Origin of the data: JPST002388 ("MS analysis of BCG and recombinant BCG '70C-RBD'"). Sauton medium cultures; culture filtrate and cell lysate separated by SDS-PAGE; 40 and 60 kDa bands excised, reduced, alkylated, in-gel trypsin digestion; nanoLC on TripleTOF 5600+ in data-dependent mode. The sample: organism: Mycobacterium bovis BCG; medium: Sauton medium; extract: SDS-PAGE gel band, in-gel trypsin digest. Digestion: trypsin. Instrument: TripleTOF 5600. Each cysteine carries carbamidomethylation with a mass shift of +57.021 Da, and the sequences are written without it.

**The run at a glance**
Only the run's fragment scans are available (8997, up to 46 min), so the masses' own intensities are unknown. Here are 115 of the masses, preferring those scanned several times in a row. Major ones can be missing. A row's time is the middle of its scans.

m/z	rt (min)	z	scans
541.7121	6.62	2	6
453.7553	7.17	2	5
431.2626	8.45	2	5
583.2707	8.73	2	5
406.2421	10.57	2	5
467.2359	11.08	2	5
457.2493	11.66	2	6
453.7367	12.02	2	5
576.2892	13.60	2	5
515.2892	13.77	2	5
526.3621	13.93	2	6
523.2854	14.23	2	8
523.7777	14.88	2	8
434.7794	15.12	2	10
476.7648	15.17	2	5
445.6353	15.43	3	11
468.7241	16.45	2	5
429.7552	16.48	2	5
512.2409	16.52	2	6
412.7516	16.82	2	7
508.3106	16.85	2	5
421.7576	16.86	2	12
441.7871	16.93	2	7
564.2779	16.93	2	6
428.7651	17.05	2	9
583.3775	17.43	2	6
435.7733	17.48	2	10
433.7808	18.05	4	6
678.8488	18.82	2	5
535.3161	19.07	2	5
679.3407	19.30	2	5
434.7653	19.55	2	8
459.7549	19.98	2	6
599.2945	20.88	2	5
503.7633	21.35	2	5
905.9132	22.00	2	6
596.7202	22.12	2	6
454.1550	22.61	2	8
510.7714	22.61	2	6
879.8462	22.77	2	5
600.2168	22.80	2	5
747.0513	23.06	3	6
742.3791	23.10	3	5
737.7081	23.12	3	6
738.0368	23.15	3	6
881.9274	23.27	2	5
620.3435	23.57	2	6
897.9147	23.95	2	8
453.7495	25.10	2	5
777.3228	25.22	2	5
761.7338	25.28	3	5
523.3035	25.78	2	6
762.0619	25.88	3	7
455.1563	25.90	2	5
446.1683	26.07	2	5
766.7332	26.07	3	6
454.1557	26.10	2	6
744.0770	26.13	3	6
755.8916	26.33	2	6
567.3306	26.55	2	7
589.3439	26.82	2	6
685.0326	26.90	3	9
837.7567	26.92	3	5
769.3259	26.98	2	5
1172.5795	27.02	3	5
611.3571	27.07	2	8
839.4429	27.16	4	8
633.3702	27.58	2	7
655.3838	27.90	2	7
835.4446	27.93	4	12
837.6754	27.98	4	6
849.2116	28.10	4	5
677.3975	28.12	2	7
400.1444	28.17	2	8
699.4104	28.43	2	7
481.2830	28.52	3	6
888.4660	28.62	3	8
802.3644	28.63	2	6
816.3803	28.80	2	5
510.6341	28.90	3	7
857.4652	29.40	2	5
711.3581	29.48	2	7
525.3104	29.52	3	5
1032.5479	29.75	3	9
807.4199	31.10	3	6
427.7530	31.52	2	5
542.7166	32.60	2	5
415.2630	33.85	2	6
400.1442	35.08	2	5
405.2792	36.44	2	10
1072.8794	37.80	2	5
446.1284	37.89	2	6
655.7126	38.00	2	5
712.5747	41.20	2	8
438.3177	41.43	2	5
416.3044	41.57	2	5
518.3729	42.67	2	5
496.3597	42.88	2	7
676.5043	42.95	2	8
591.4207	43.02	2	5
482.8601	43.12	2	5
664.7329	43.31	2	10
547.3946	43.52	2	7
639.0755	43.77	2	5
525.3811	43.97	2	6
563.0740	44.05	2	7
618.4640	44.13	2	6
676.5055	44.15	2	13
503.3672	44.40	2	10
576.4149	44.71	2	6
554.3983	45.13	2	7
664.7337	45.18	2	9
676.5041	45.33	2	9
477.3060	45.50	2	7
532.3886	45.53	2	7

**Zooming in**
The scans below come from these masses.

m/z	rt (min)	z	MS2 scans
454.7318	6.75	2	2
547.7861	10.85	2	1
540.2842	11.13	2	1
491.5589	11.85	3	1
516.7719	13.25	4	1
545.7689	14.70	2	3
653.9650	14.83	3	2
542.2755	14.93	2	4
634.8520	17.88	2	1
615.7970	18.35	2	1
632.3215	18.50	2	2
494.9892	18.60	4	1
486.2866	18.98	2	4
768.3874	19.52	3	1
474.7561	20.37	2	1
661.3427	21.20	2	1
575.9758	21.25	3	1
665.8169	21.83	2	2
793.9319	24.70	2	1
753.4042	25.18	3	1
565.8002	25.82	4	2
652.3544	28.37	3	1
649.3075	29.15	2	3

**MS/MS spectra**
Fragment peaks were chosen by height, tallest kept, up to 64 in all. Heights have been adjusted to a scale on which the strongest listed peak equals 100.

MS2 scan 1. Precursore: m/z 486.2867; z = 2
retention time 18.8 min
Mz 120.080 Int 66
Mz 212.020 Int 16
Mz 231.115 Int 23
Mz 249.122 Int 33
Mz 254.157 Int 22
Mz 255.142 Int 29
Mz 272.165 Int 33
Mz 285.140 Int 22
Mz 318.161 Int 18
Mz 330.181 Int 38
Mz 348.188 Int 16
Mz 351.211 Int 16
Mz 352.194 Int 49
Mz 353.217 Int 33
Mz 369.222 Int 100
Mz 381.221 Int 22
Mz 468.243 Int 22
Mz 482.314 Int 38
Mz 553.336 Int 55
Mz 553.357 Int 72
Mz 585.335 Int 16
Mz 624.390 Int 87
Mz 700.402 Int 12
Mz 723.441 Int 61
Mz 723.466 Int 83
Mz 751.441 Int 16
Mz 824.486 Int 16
Call: FTVAAIPPR (99%)
Peak assignments: y2 272.17, y3 369.22, y4 482.31, y5 553.34, y6 624.39, y7 723.44, y8 824.49, b2 249.12, b3 348.19, b7 700.40, y2-H2O 254.16, y2-NH3 255.14, y3-H2O 351.21, y3-NH3 352.19, b2-H2O 231.12, b3-H2O 330.18, b6-H2O 585.34, int. AAIP 353.22, imm(F) 120.08

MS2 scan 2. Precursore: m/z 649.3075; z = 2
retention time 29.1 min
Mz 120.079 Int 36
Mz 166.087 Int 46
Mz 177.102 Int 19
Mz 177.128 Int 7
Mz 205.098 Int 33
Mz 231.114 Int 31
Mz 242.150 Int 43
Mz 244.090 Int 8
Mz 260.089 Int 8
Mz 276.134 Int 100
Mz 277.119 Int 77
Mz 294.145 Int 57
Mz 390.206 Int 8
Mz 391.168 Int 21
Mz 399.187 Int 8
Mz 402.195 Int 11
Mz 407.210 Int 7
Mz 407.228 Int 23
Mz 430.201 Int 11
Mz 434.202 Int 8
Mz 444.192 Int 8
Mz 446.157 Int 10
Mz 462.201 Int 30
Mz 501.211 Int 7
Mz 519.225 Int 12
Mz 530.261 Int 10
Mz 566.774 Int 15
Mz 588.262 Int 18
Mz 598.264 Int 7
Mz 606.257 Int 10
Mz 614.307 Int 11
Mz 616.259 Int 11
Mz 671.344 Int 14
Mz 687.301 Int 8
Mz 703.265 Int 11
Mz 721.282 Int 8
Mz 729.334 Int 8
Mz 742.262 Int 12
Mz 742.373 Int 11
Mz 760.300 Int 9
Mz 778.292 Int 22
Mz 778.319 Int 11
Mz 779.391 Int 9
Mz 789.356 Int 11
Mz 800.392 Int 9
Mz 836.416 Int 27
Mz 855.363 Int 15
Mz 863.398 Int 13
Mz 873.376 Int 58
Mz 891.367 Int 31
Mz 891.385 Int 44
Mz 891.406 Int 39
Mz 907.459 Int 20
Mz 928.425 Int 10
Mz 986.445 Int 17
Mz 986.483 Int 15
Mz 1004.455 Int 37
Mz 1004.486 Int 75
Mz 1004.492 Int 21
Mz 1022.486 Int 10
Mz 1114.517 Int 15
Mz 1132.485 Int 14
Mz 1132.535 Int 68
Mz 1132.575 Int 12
Call: GFADAGSDGIIQF (99%)
Peak assignments: y1 166.09, y2 294.15, y3 407.23, y7 779.39, y8 836.42, y9 907.46, y10 1022.49, b2 205.10, b3 276.13, b4 391.17, b5 462.20, b6 519.23, b7 606.26, b8 721.28, b9 778.29, b10 891.39, b11 1004.46, b12 1132.54, y2-NH3 277.12, y3-NH3 390.21, b5-H2O 444.19, b6-H2O 501.21, b8-H2O 703.27, b9-H2O 760.30, b10-H2O 873.38, b11-H2O 986.45, b12-H2O 1114.52, a2 177.10, a5 434.20, a10 863.40, int. IQ 242.15, int. GSD 260.09, imm(F) 120.08

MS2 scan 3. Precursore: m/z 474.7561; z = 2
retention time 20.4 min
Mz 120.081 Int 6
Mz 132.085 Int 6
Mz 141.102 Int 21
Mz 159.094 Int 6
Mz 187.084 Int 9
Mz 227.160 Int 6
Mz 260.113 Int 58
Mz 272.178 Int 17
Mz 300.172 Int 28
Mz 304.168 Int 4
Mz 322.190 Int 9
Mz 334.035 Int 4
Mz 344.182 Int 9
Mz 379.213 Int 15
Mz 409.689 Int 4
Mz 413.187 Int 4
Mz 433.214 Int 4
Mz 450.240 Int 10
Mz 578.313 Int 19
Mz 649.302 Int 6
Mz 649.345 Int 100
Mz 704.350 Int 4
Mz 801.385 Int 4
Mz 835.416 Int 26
Call: LWAQAGFR (99%)
Peak assignments: y2 322.19, y3 379.21, y4 450.24, y5 578.31, y6 649.35, y7 835.42, b2 300.17, y4-NH3 433.21, a2 272.18, imm(F) 120.08, imm(W) 159.09

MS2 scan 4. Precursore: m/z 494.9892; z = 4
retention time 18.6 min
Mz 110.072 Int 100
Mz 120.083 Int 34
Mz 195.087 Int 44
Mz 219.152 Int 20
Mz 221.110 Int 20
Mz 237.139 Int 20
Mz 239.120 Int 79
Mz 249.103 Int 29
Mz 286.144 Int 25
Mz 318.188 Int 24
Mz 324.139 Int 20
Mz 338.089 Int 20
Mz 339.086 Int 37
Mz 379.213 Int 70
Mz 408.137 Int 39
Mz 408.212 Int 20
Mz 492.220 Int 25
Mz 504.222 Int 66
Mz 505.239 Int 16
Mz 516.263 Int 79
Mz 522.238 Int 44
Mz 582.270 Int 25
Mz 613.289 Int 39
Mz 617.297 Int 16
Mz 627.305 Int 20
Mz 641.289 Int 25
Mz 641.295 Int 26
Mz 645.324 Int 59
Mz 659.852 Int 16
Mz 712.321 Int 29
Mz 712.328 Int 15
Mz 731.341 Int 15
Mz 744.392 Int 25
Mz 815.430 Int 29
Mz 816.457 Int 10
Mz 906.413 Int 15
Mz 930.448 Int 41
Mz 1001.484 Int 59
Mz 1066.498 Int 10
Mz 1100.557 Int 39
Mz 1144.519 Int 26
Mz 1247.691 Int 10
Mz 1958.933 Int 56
Call: HTPEGHAFVADAVEHGFR (90%)
Peak assignments: y3 379.21, y4 516.26, y5 645.32, y6 744.39, y7 815.43, y7^2 408.21, y8 930.45, y9 1001.48, y10 1100.56, b2 239.12, b5 522.24, b12^2 617.30, b14^2 731.34, y5-H2O 627.31, b5-H2O 504.22, b6-H2O 641.29, b7-H2O 712.32, b11-H2O 1144.52, int. GH 195.09, int. VAD 286.14, int. PEGHA 492.22, imm(H) 110.07, imm(F) 120.08

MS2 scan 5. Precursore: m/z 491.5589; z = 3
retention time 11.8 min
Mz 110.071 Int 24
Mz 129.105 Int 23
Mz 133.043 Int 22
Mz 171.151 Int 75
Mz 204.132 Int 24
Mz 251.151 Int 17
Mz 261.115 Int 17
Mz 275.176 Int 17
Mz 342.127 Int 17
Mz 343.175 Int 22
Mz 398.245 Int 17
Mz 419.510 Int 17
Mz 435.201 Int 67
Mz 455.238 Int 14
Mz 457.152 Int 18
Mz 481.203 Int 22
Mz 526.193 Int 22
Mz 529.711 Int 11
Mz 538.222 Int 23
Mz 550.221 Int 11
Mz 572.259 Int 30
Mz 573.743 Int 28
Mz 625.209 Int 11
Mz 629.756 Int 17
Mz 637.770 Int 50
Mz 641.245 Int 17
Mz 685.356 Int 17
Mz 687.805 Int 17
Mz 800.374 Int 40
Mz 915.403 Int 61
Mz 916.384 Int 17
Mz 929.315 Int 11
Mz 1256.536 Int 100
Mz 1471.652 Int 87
Call: VVQACN[Deamidated]DLHCAGK (99%)
Peak assignments: y2 204.13, y3 275.18, y4 435.20, y5 572.26, y6 685.36, y6^2 343.18, y7 800.37, y8 915.40, y9^2 538.22, y10^2 573.74, y11^2 637.77, b4 398.25, y1-H2O 129.11, y9-NH3^2 529.71, y11-H2O 1256.54, a2 171.15, int. LH 251.15, int. N[Deamidated]DLH 481.20, imm(H) 110.07, imm(C(cam)) 133.04

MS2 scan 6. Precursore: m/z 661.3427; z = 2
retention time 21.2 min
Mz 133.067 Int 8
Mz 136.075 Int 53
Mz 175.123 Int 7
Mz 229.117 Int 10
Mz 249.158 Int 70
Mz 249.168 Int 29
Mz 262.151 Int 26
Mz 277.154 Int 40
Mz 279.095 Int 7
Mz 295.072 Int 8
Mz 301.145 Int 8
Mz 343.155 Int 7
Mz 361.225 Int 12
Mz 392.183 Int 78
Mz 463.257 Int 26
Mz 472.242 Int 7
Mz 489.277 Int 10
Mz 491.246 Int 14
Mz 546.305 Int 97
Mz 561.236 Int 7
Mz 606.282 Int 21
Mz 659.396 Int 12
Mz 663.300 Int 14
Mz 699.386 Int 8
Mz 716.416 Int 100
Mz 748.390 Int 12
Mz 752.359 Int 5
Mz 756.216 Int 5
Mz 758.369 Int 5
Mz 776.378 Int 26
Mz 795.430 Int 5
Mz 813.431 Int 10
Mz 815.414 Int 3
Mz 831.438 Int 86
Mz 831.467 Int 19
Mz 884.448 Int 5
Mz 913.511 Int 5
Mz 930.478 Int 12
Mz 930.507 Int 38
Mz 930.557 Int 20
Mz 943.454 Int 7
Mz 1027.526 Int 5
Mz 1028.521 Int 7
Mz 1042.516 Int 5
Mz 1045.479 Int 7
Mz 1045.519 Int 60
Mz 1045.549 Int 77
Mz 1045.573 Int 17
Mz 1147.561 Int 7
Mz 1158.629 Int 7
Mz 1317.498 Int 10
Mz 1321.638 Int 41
Call: YLDVDGIGQVSR (99%)
Peak assignments: y2 262.15, y3 361.23, y4 489.28, y5 546.31, y6 659.40, y7 716.42, y8 831.44, y9 930.51, y10 1045.52, y11 1158.63, b2 277.15, b3 392.18, b4 491.25, b5 606.28, b6 663.30, b7 776.38, b11 1147.56, y7-NH3 699.39, y8-H2O 813.43, y10-H2O 1027.53, b7-H2O 758.37, b9-H2O 943.45, b10-H2O 1042.52, a2 249.16, a4 463.26, a7 748.39, int. LD 229.12, imm(Y) 136.08

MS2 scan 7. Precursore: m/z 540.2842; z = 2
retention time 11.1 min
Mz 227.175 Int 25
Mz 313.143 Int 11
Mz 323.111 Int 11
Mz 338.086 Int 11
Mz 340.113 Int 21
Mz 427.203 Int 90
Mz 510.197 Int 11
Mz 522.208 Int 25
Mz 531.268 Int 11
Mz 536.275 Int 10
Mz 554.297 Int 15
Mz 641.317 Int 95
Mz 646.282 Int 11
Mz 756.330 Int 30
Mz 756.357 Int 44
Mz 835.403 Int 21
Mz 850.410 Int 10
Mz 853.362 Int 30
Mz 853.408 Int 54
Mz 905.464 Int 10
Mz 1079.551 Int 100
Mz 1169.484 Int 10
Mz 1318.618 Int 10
Call: LLPDSGNAHR (90%)
Peak assignments: y6 641.32, y7 756.33, y8 853.41, y8^2 427.20, b2 227.18, b9 905.46, y8-H2O 835.40, precursor-H2O^2 531.27

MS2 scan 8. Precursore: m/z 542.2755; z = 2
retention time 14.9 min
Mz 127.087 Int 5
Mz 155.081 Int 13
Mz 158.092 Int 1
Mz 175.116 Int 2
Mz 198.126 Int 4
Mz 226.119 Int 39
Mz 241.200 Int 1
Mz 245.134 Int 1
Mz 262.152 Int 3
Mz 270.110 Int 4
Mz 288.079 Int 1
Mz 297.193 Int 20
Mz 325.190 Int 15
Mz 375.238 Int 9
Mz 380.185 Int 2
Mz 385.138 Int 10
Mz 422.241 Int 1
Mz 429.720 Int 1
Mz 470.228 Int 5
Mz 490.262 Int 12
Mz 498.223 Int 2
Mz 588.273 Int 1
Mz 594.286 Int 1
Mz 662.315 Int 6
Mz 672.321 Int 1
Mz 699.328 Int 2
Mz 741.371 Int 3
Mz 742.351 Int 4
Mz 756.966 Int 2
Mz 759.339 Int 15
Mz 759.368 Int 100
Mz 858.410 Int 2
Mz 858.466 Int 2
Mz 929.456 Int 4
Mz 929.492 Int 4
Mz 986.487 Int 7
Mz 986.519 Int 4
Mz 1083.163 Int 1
Call: PGAVPGDDLSR (90%)
Peak assignments: y1 175.12, y2 262.15, y3 375.24, y4 490.26, y6 662.32, y7 759.37, y7^2 380.19, y8^2 429.72, y9 929.46, y10 986.49, b2 155.08, b3 226.12, b4 325.19, b5 422.24, b7 594.29, y1-NH3 158.09, y5-NH3 588.27, y7-NH3 742.35, a2 127.09, a3 198.13, a4 297.19, int. PGD 270.11, int. PGDD 385.14, int. PGDDL 498.22

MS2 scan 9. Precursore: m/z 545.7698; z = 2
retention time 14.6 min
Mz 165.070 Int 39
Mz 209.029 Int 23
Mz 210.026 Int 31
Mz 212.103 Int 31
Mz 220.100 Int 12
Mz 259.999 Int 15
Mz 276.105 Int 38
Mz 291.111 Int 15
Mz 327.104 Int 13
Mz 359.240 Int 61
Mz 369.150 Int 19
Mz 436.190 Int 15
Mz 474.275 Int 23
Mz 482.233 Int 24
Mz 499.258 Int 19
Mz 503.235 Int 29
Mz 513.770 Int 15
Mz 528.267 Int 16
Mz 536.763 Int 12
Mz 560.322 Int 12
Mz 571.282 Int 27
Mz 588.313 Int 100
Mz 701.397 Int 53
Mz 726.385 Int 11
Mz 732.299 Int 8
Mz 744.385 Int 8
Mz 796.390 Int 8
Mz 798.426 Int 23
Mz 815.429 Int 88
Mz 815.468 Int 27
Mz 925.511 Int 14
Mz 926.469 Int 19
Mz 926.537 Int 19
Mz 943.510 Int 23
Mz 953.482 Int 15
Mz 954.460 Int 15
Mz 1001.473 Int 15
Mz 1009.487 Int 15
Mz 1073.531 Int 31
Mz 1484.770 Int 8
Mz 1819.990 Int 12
Call: unknown

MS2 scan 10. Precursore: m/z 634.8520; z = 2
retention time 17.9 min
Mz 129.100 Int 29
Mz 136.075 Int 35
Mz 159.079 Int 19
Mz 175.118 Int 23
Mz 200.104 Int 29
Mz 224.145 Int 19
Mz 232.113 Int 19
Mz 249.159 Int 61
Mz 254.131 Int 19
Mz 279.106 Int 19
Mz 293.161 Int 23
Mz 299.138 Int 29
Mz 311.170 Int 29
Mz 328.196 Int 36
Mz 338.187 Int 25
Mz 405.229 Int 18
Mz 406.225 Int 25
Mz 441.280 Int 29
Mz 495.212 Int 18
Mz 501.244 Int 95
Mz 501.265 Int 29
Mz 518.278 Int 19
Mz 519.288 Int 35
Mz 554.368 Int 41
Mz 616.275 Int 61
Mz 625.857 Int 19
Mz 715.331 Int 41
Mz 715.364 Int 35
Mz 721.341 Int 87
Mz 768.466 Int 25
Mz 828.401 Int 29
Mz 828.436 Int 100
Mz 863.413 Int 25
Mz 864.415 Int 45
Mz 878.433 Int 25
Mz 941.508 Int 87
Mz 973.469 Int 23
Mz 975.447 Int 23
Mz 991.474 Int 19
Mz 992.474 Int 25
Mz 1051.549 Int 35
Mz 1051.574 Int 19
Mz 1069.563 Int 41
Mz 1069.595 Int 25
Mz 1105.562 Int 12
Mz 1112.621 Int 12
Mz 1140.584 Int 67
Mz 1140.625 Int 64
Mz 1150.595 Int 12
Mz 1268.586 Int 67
Call: KAQIIVDYYR (99%)
Peak assignments: y1 175.12, y2 338.19, y3 501.24, y4 616.28, y5 715.33, y6 828.44, y7 941.51, y8 1069.56, y9 1140.63, b3 328.20, b4 441.28, b5 554.37, b7 768.47, y8-H2O 1051.55, b3-NH3 311.17, precursor-H2O^2 625.86, int. AQ 200.10, imm(Y) 136.08

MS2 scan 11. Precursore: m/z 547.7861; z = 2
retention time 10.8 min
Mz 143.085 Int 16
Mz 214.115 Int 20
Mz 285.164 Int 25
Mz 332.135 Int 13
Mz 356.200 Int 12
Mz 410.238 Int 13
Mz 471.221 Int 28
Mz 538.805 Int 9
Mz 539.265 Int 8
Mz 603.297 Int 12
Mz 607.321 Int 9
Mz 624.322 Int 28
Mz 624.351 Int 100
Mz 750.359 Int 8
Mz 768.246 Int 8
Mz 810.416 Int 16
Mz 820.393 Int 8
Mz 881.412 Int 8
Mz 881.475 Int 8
Call: AAAAADPGPPTR (80%)
Peak assignments: y6 624.35, y8 810.42, b2 143.09, b3 214.12, b5 356.20, b6 471.22, y6-NH3 607.32, precursor-NH3^2 539.27

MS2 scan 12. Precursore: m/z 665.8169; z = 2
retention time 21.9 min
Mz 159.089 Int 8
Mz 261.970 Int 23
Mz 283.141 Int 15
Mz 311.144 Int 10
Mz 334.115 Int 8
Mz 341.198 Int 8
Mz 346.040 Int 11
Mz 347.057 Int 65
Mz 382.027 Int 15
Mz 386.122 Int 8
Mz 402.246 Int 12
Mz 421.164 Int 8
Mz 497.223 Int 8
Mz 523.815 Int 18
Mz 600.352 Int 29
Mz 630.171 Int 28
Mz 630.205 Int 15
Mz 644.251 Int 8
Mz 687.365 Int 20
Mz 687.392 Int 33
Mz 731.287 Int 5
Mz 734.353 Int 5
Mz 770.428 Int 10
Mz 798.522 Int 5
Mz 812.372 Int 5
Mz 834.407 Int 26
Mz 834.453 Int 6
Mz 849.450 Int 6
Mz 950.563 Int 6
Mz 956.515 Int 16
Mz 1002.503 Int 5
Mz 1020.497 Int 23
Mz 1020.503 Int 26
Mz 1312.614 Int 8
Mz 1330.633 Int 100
Call: FYWM[Oxidation]SPTQVR (99%)
Peak assignments: y3 402.25, y5 600.35, y6 687.37, y7 834.41, y8 1020.50, b2 311.14, b3 497.22, b4 644.25, b5 731.29, a2 283.14, precursor 1330.63

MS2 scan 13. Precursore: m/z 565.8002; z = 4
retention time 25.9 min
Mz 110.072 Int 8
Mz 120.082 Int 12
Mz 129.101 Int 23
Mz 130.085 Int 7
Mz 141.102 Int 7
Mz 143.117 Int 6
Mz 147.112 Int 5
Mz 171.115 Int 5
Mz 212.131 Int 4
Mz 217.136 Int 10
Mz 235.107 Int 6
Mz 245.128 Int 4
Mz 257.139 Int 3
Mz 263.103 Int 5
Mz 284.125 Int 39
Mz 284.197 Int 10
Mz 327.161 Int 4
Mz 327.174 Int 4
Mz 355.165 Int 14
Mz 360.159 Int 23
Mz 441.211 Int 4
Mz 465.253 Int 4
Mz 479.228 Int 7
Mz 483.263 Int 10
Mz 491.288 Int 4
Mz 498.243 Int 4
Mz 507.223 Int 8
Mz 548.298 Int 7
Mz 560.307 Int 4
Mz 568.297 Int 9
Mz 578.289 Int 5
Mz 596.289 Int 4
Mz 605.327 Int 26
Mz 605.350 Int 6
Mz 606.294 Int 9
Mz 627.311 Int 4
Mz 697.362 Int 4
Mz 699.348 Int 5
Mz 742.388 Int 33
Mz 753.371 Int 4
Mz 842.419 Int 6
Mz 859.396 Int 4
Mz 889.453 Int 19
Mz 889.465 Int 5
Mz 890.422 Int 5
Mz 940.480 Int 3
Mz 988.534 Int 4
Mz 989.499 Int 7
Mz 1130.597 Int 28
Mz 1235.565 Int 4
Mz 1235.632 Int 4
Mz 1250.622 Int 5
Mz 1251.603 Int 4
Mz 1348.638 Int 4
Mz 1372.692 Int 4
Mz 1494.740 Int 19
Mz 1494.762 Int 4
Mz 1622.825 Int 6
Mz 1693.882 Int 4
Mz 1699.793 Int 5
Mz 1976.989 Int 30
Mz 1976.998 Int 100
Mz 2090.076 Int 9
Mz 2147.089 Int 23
Call: LGLPADAKPFDFVFHGGSGSLK (99%)
Peak assignments: y1 147.11, y5 491.29, y6 548.30, y7 605.33, y8 742.39, y9 889.45, y10 988.53, y11^2 568.30, y12 1250.62, y13^2 699.35, y14 1494.74, y15 1622.83, y16 1693.88, y18^2 940.48, y18^3 627.31, y19 1976.99, y20 2090.08, y20^3 697.36, y21 2147.09, b2 171.12, b3 284.20, y1-H2O 129.10, y1-NH3 130.09, a2 143.12, precursor^2 1130.60, int. FD-CO 235.11, int. PF 245.13, int. FD 263.10, int. PAD 284.13, int. PFD 360.16, int. PFDF 507.22, int. PFDFV 606.29, imm(H) 110.07, imm(F) 120.08

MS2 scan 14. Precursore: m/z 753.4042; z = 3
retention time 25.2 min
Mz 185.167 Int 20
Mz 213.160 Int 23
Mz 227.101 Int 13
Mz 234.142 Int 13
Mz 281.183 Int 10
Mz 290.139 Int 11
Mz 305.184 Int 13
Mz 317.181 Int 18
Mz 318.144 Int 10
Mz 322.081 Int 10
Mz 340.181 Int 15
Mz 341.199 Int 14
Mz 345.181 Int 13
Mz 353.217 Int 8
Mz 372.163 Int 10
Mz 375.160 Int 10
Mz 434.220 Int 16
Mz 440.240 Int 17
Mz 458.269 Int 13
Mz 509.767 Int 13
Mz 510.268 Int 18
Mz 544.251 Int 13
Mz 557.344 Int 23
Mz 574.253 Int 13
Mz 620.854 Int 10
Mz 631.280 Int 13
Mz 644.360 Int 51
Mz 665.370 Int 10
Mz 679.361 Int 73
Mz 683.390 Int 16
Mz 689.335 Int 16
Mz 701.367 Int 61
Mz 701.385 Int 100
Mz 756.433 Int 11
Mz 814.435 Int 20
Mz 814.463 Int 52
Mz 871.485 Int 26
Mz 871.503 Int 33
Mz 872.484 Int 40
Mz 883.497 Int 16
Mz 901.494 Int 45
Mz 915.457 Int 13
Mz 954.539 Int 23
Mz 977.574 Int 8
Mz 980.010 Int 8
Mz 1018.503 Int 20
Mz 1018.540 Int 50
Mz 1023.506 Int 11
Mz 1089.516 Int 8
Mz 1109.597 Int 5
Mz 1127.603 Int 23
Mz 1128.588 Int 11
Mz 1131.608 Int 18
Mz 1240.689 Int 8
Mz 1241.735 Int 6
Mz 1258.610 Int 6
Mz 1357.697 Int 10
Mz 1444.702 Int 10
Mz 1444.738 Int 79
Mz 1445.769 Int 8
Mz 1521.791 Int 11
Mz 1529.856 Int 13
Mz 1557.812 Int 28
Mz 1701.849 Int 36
Call: IVSTGVSGLSPEIM[Oxidation]GLGPIEASK (99%)
Peak assignments: y2 234.14, y3 305.18, y4 434.22, y9 871.49, y10 1018.54, y10^2 509.77, y11 1131.61, y13 1357.70, y13^2 679.36, y17 1701.85, y20^2 980.01, y21^2 1023.51, b2 213.16, b5 458.27, b7 644.36, b8 701.39, b9 814.46, b10 901.49, b12 1127.60, b13 1240.69, b15 1444.74, b16 1557.81, b10-H2O 883.50, b12-H2O 1109.60, a2 185.17, int. PE 227.10

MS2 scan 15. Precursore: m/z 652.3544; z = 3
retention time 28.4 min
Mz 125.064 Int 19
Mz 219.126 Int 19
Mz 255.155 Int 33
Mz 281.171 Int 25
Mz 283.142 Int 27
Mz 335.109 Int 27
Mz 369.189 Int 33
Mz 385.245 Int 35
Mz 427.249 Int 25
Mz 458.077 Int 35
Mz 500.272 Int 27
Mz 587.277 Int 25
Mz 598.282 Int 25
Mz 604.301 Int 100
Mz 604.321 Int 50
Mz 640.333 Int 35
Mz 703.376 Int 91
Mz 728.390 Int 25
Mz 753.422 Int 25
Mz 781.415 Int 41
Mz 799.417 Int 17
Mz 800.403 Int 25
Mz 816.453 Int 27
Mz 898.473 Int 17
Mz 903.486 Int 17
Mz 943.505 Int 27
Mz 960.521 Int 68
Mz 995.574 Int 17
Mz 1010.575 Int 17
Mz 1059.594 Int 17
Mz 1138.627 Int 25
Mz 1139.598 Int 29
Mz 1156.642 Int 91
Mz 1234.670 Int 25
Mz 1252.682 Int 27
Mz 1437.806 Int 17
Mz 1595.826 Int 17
Call: DGLTLGELPVGSLVGTSSPR (90%)
Peak assignments: y6 604.30, y7 703.38, y8 816.45, y9 903.49, y10 960.52, y11 1059.59, y12 1156.64, y15^2 728.39, b5 500.27, b8 799.42, b12 1139.60, b13 1252.68, y6-NH3 587.28, y12-H2O 1138.63, b8-H2O 781.42, b13-H2O 1234.67, int. GLTL 385.25

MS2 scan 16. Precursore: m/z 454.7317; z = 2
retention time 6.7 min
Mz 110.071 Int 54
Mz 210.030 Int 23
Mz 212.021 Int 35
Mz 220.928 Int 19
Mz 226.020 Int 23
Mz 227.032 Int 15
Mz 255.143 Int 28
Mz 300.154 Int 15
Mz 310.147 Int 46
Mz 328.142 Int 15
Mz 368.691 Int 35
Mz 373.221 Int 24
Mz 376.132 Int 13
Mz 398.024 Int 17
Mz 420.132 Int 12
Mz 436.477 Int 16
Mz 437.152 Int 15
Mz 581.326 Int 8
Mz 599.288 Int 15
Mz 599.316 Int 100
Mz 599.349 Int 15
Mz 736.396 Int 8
Call: TAHPETPR (55%)
Peak assignments: y3 373.22, y5 599.32, y6^2 368.69, b3 310.15, y2-NH3 255.14, imm(H) 110.07

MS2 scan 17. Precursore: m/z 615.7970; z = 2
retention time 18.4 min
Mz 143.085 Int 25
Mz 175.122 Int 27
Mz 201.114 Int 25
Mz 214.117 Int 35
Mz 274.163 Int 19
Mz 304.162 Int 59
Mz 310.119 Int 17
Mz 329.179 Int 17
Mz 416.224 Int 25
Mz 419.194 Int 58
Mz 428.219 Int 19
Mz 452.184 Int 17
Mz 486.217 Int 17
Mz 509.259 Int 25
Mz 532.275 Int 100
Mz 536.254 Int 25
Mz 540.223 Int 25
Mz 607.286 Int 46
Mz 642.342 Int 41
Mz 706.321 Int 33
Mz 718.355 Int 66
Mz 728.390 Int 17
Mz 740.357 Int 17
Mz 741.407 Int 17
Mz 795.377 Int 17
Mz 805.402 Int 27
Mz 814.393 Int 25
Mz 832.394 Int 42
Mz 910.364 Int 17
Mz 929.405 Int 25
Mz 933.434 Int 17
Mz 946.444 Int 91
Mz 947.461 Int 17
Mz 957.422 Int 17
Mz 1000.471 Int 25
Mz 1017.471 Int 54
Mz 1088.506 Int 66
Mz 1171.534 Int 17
Call: AAAANNWIDER (99%)
Peak assignments: y1 175.12, y2 304.16, y3 419.19, y4 532.28, y5 718.36, y6 832.39, y7 946.44, y8 1017.47, y9 1088.51, b3 214.12, y6-H2O 814.39, y7-NH3 929.41, y9-NH3^2 536.25, b8-NH3 795.38, precursor-NH3^2 607.29

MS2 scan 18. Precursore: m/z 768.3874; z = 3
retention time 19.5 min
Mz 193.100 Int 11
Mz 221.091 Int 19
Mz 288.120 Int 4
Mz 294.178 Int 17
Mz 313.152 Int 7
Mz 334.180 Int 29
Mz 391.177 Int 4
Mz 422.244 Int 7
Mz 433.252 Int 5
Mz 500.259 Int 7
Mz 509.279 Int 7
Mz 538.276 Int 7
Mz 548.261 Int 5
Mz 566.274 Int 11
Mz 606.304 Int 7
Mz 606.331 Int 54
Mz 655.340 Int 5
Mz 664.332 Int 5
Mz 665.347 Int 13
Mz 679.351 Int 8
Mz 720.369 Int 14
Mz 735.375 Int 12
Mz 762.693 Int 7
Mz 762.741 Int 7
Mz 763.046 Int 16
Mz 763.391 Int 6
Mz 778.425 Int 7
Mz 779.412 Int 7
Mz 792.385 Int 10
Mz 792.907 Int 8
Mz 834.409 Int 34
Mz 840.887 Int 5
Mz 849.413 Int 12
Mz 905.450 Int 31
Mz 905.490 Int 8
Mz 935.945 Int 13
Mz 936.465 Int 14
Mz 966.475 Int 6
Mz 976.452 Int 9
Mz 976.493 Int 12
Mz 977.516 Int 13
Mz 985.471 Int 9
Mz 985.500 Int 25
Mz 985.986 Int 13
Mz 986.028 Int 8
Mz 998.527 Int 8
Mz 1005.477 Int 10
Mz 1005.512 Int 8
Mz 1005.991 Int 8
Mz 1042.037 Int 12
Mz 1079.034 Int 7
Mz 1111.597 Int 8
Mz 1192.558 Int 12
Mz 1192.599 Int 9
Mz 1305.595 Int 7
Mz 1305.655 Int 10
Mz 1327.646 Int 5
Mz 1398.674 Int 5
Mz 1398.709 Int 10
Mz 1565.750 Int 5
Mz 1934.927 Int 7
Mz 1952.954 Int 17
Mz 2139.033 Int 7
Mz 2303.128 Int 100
Call: GYIVTNNHVISEAANNPSQFK (99%)
Peak assignments: y2 294.18, y3 422.24, y4 509.28, y5 606.33, y6 720.37, y7 834.41, y8 905.45, y9 976.49, y11 1192.56, y12 1305.66, y17^2 935.95, y18^2 985.50, y19^2 1042.04, b2 221.09, b3 334.18, b4 433.25, b10 1111.60, b12 1327.65, b12^2 664.33, b13 1398.71, b14^2 735.38, b15^2 792.39, b16^2 849.41, b19^2 1005.48, b20^2 1079.03, y18-NH3 1952.95, b12-H2O^2 655.34, b15-H2O 1565.75, b16-NH3^2 840.89, b20-H2O 2139.03, a2 193.10, int. SEA 288.12, int. PSQ 313.15

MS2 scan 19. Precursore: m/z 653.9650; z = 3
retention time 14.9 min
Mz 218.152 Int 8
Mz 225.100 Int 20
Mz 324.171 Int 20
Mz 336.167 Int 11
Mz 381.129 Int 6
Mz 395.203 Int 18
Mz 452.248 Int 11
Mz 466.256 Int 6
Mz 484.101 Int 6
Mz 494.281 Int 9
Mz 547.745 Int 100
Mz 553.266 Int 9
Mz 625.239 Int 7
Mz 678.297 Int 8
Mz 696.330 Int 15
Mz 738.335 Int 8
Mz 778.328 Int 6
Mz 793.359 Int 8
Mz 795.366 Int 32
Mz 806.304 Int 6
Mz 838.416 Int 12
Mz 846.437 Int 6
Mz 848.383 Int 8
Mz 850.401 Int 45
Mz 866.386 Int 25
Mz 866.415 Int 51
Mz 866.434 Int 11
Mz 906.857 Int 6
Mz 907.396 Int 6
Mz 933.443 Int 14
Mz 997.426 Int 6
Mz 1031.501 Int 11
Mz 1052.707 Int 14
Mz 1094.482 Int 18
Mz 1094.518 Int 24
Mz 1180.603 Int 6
Call: SHVAVEDGAPM[Oxidation]GPDEYAAK (99%)
Peak assignments: y2 218.15, y4 452.25, y6 696.33, y7 793.36, y8 850.40, y9 997.43, y10 1094.48, y10^2 547.75, b2 225.10, b3 324.17, b4 395.20, b5 494.28, b7 738.34, b8 795.37, b9 866.39, b18^2 907.40, y6-H2O 678.30, b9-H2O 848.38

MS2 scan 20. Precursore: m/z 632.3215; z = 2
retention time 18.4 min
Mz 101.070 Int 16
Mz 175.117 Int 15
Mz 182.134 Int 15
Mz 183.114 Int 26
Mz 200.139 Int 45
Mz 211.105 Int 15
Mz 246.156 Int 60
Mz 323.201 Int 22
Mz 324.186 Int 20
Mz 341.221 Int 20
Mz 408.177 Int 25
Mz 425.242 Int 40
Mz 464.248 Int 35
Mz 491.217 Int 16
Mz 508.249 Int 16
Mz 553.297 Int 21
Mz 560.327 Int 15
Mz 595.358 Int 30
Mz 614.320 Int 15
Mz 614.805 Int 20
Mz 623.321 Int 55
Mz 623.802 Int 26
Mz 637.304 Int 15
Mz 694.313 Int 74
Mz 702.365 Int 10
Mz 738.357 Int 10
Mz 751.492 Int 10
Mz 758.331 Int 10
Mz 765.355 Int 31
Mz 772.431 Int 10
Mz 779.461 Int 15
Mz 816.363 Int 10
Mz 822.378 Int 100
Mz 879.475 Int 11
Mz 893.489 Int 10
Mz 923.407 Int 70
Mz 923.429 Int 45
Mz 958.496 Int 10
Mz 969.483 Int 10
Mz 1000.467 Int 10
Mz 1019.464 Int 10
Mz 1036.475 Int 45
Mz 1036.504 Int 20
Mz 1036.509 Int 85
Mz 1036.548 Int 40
Call: QVLTGAGEFDAR (99%)
Peak assignments: y1 175.12, y2 246.16, y4 508.25, y5 637.30, y6 694.31, y7 765.36, y8 822.38, y9 923.43, y10 1036.50, b3 341.22, y4-NH3 491.22, y10-NH3 1019.46, b2-NH3 211.11, b3-NH3 324.19, b4-NH3 425.24, b6-NH3 553.30, b10-H2O 1000.47, a1 101.07, a2 200.14, precursor-H2O^2 623.32, precursor-NH3^2 623.80

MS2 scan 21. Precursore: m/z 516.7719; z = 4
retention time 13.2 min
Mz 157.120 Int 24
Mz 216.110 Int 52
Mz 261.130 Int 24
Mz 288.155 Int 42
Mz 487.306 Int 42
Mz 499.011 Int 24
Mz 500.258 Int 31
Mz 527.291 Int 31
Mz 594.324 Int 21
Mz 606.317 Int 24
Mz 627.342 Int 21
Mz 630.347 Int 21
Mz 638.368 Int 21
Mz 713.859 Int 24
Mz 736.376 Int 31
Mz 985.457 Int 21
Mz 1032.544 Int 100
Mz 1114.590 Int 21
Call: RNEVISFVSGGLDDLSISR (60%)
Peak assignments: b9 1032.54, b12^2 630.35, b5-H2O 594.32, b14-H2O^2 736.38, int. SIS 288.16

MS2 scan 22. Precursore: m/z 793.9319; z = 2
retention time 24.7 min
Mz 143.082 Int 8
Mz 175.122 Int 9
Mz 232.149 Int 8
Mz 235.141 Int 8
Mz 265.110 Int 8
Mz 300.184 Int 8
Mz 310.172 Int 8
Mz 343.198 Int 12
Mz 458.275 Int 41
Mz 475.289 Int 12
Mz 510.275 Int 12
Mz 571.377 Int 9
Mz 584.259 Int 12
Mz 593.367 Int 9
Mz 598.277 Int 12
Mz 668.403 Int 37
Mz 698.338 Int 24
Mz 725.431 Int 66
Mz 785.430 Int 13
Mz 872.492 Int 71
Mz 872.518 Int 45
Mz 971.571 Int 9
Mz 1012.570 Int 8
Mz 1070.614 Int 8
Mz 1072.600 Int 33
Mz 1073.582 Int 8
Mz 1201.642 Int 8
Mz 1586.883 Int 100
Call: LASNETVFGPLPSVR (99%)
Peak assignments: y1 175.12, y4 458.28, y6 668.40, y7 725.43, y8 872.49, y9 971.57, y10 1072.60, y11 1201.64, b6-H2O 598.28, b7-NH3 698.34, precursor-NH3^2 785.43

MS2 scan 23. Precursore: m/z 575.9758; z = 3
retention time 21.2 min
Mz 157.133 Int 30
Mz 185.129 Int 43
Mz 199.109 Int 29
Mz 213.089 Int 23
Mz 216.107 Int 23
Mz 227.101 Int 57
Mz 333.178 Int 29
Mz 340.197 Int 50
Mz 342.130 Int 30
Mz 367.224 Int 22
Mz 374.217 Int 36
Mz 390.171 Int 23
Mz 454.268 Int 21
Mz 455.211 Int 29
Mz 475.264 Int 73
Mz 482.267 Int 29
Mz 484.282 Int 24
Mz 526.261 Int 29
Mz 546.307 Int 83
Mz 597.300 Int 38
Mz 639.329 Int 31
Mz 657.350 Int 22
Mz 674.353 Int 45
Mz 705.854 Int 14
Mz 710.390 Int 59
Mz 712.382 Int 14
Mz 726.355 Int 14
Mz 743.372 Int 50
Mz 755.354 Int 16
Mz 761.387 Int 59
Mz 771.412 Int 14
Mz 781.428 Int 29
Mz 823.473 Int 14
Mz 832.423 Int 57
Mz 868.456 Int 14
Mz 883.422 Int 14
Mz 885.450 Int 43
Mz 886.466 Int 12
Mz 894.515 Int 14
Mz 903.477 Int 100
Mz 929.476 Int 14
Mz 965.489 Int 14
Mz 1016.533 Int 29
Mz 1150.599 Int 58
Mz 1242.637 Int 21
Call: ALLADPEIAASQATAQR (99%)
Peak assignments: y3 374.22, y4 475.26, y5 546.31, y6 674.35, y7 761.39, y8 832.42, y9 903.48, y10 1016.53, y12 1242.64, y15^2 771.41, b2 185.13, b5 484.28, y7-H2O 743.37, y9-H2O 885.45, y14-H2O^2 705.85, a2 157.13, int. DP 213.09, int. DPE 342.13

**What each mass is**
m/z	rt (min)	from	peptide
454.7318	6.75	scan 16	TAHPETPR (uncertain)
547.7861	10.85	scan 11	AAAAADPGPPTR (uncertain)
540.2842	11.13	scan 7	LLPDSGNAHR
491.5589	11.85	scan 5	VVQACN[Deamidated]DLHCAGK
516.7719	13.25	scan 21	RNEVISFVSGGLDDLSISR (uncertain)
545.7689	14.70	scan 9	unlabelled
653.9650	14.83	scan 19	SHVAVEDGAPM[Oxidation]GPDEYAAK
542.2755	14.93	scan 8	PGAVPGDDLSR
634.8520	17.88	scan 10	KAQIIVDYYR
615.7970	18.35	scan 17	AAAANNWIDER
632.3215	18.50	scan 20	QVLTGAGEFDAR
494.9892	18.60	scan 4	HTPEGHAFVADAVEHGFR
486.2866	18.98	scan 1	FTVAAIPPR
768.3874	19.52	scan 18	GYIVTNNHVISEAANNPSQFK
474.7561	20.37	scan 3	LWAQAGFR
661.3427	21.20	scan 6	YLDVDGIGQVSR
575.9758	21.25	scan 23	ALLADPEIAASQATAQR
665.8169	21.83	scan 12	FYWM[Oxidation]SPTQVR
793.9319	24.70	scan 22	LASNETVFGPLPSVR
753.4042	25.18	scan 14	IVSTGVSGLSPEIM[Oxidation]GLGPIEASK
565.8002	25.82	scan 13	LGLPADAKPFDFVFHGGSGSLK
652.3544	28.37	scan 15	DGLTLGELPVGSLVGTSSPR
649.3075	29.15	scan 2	GFADAGSDGIIQF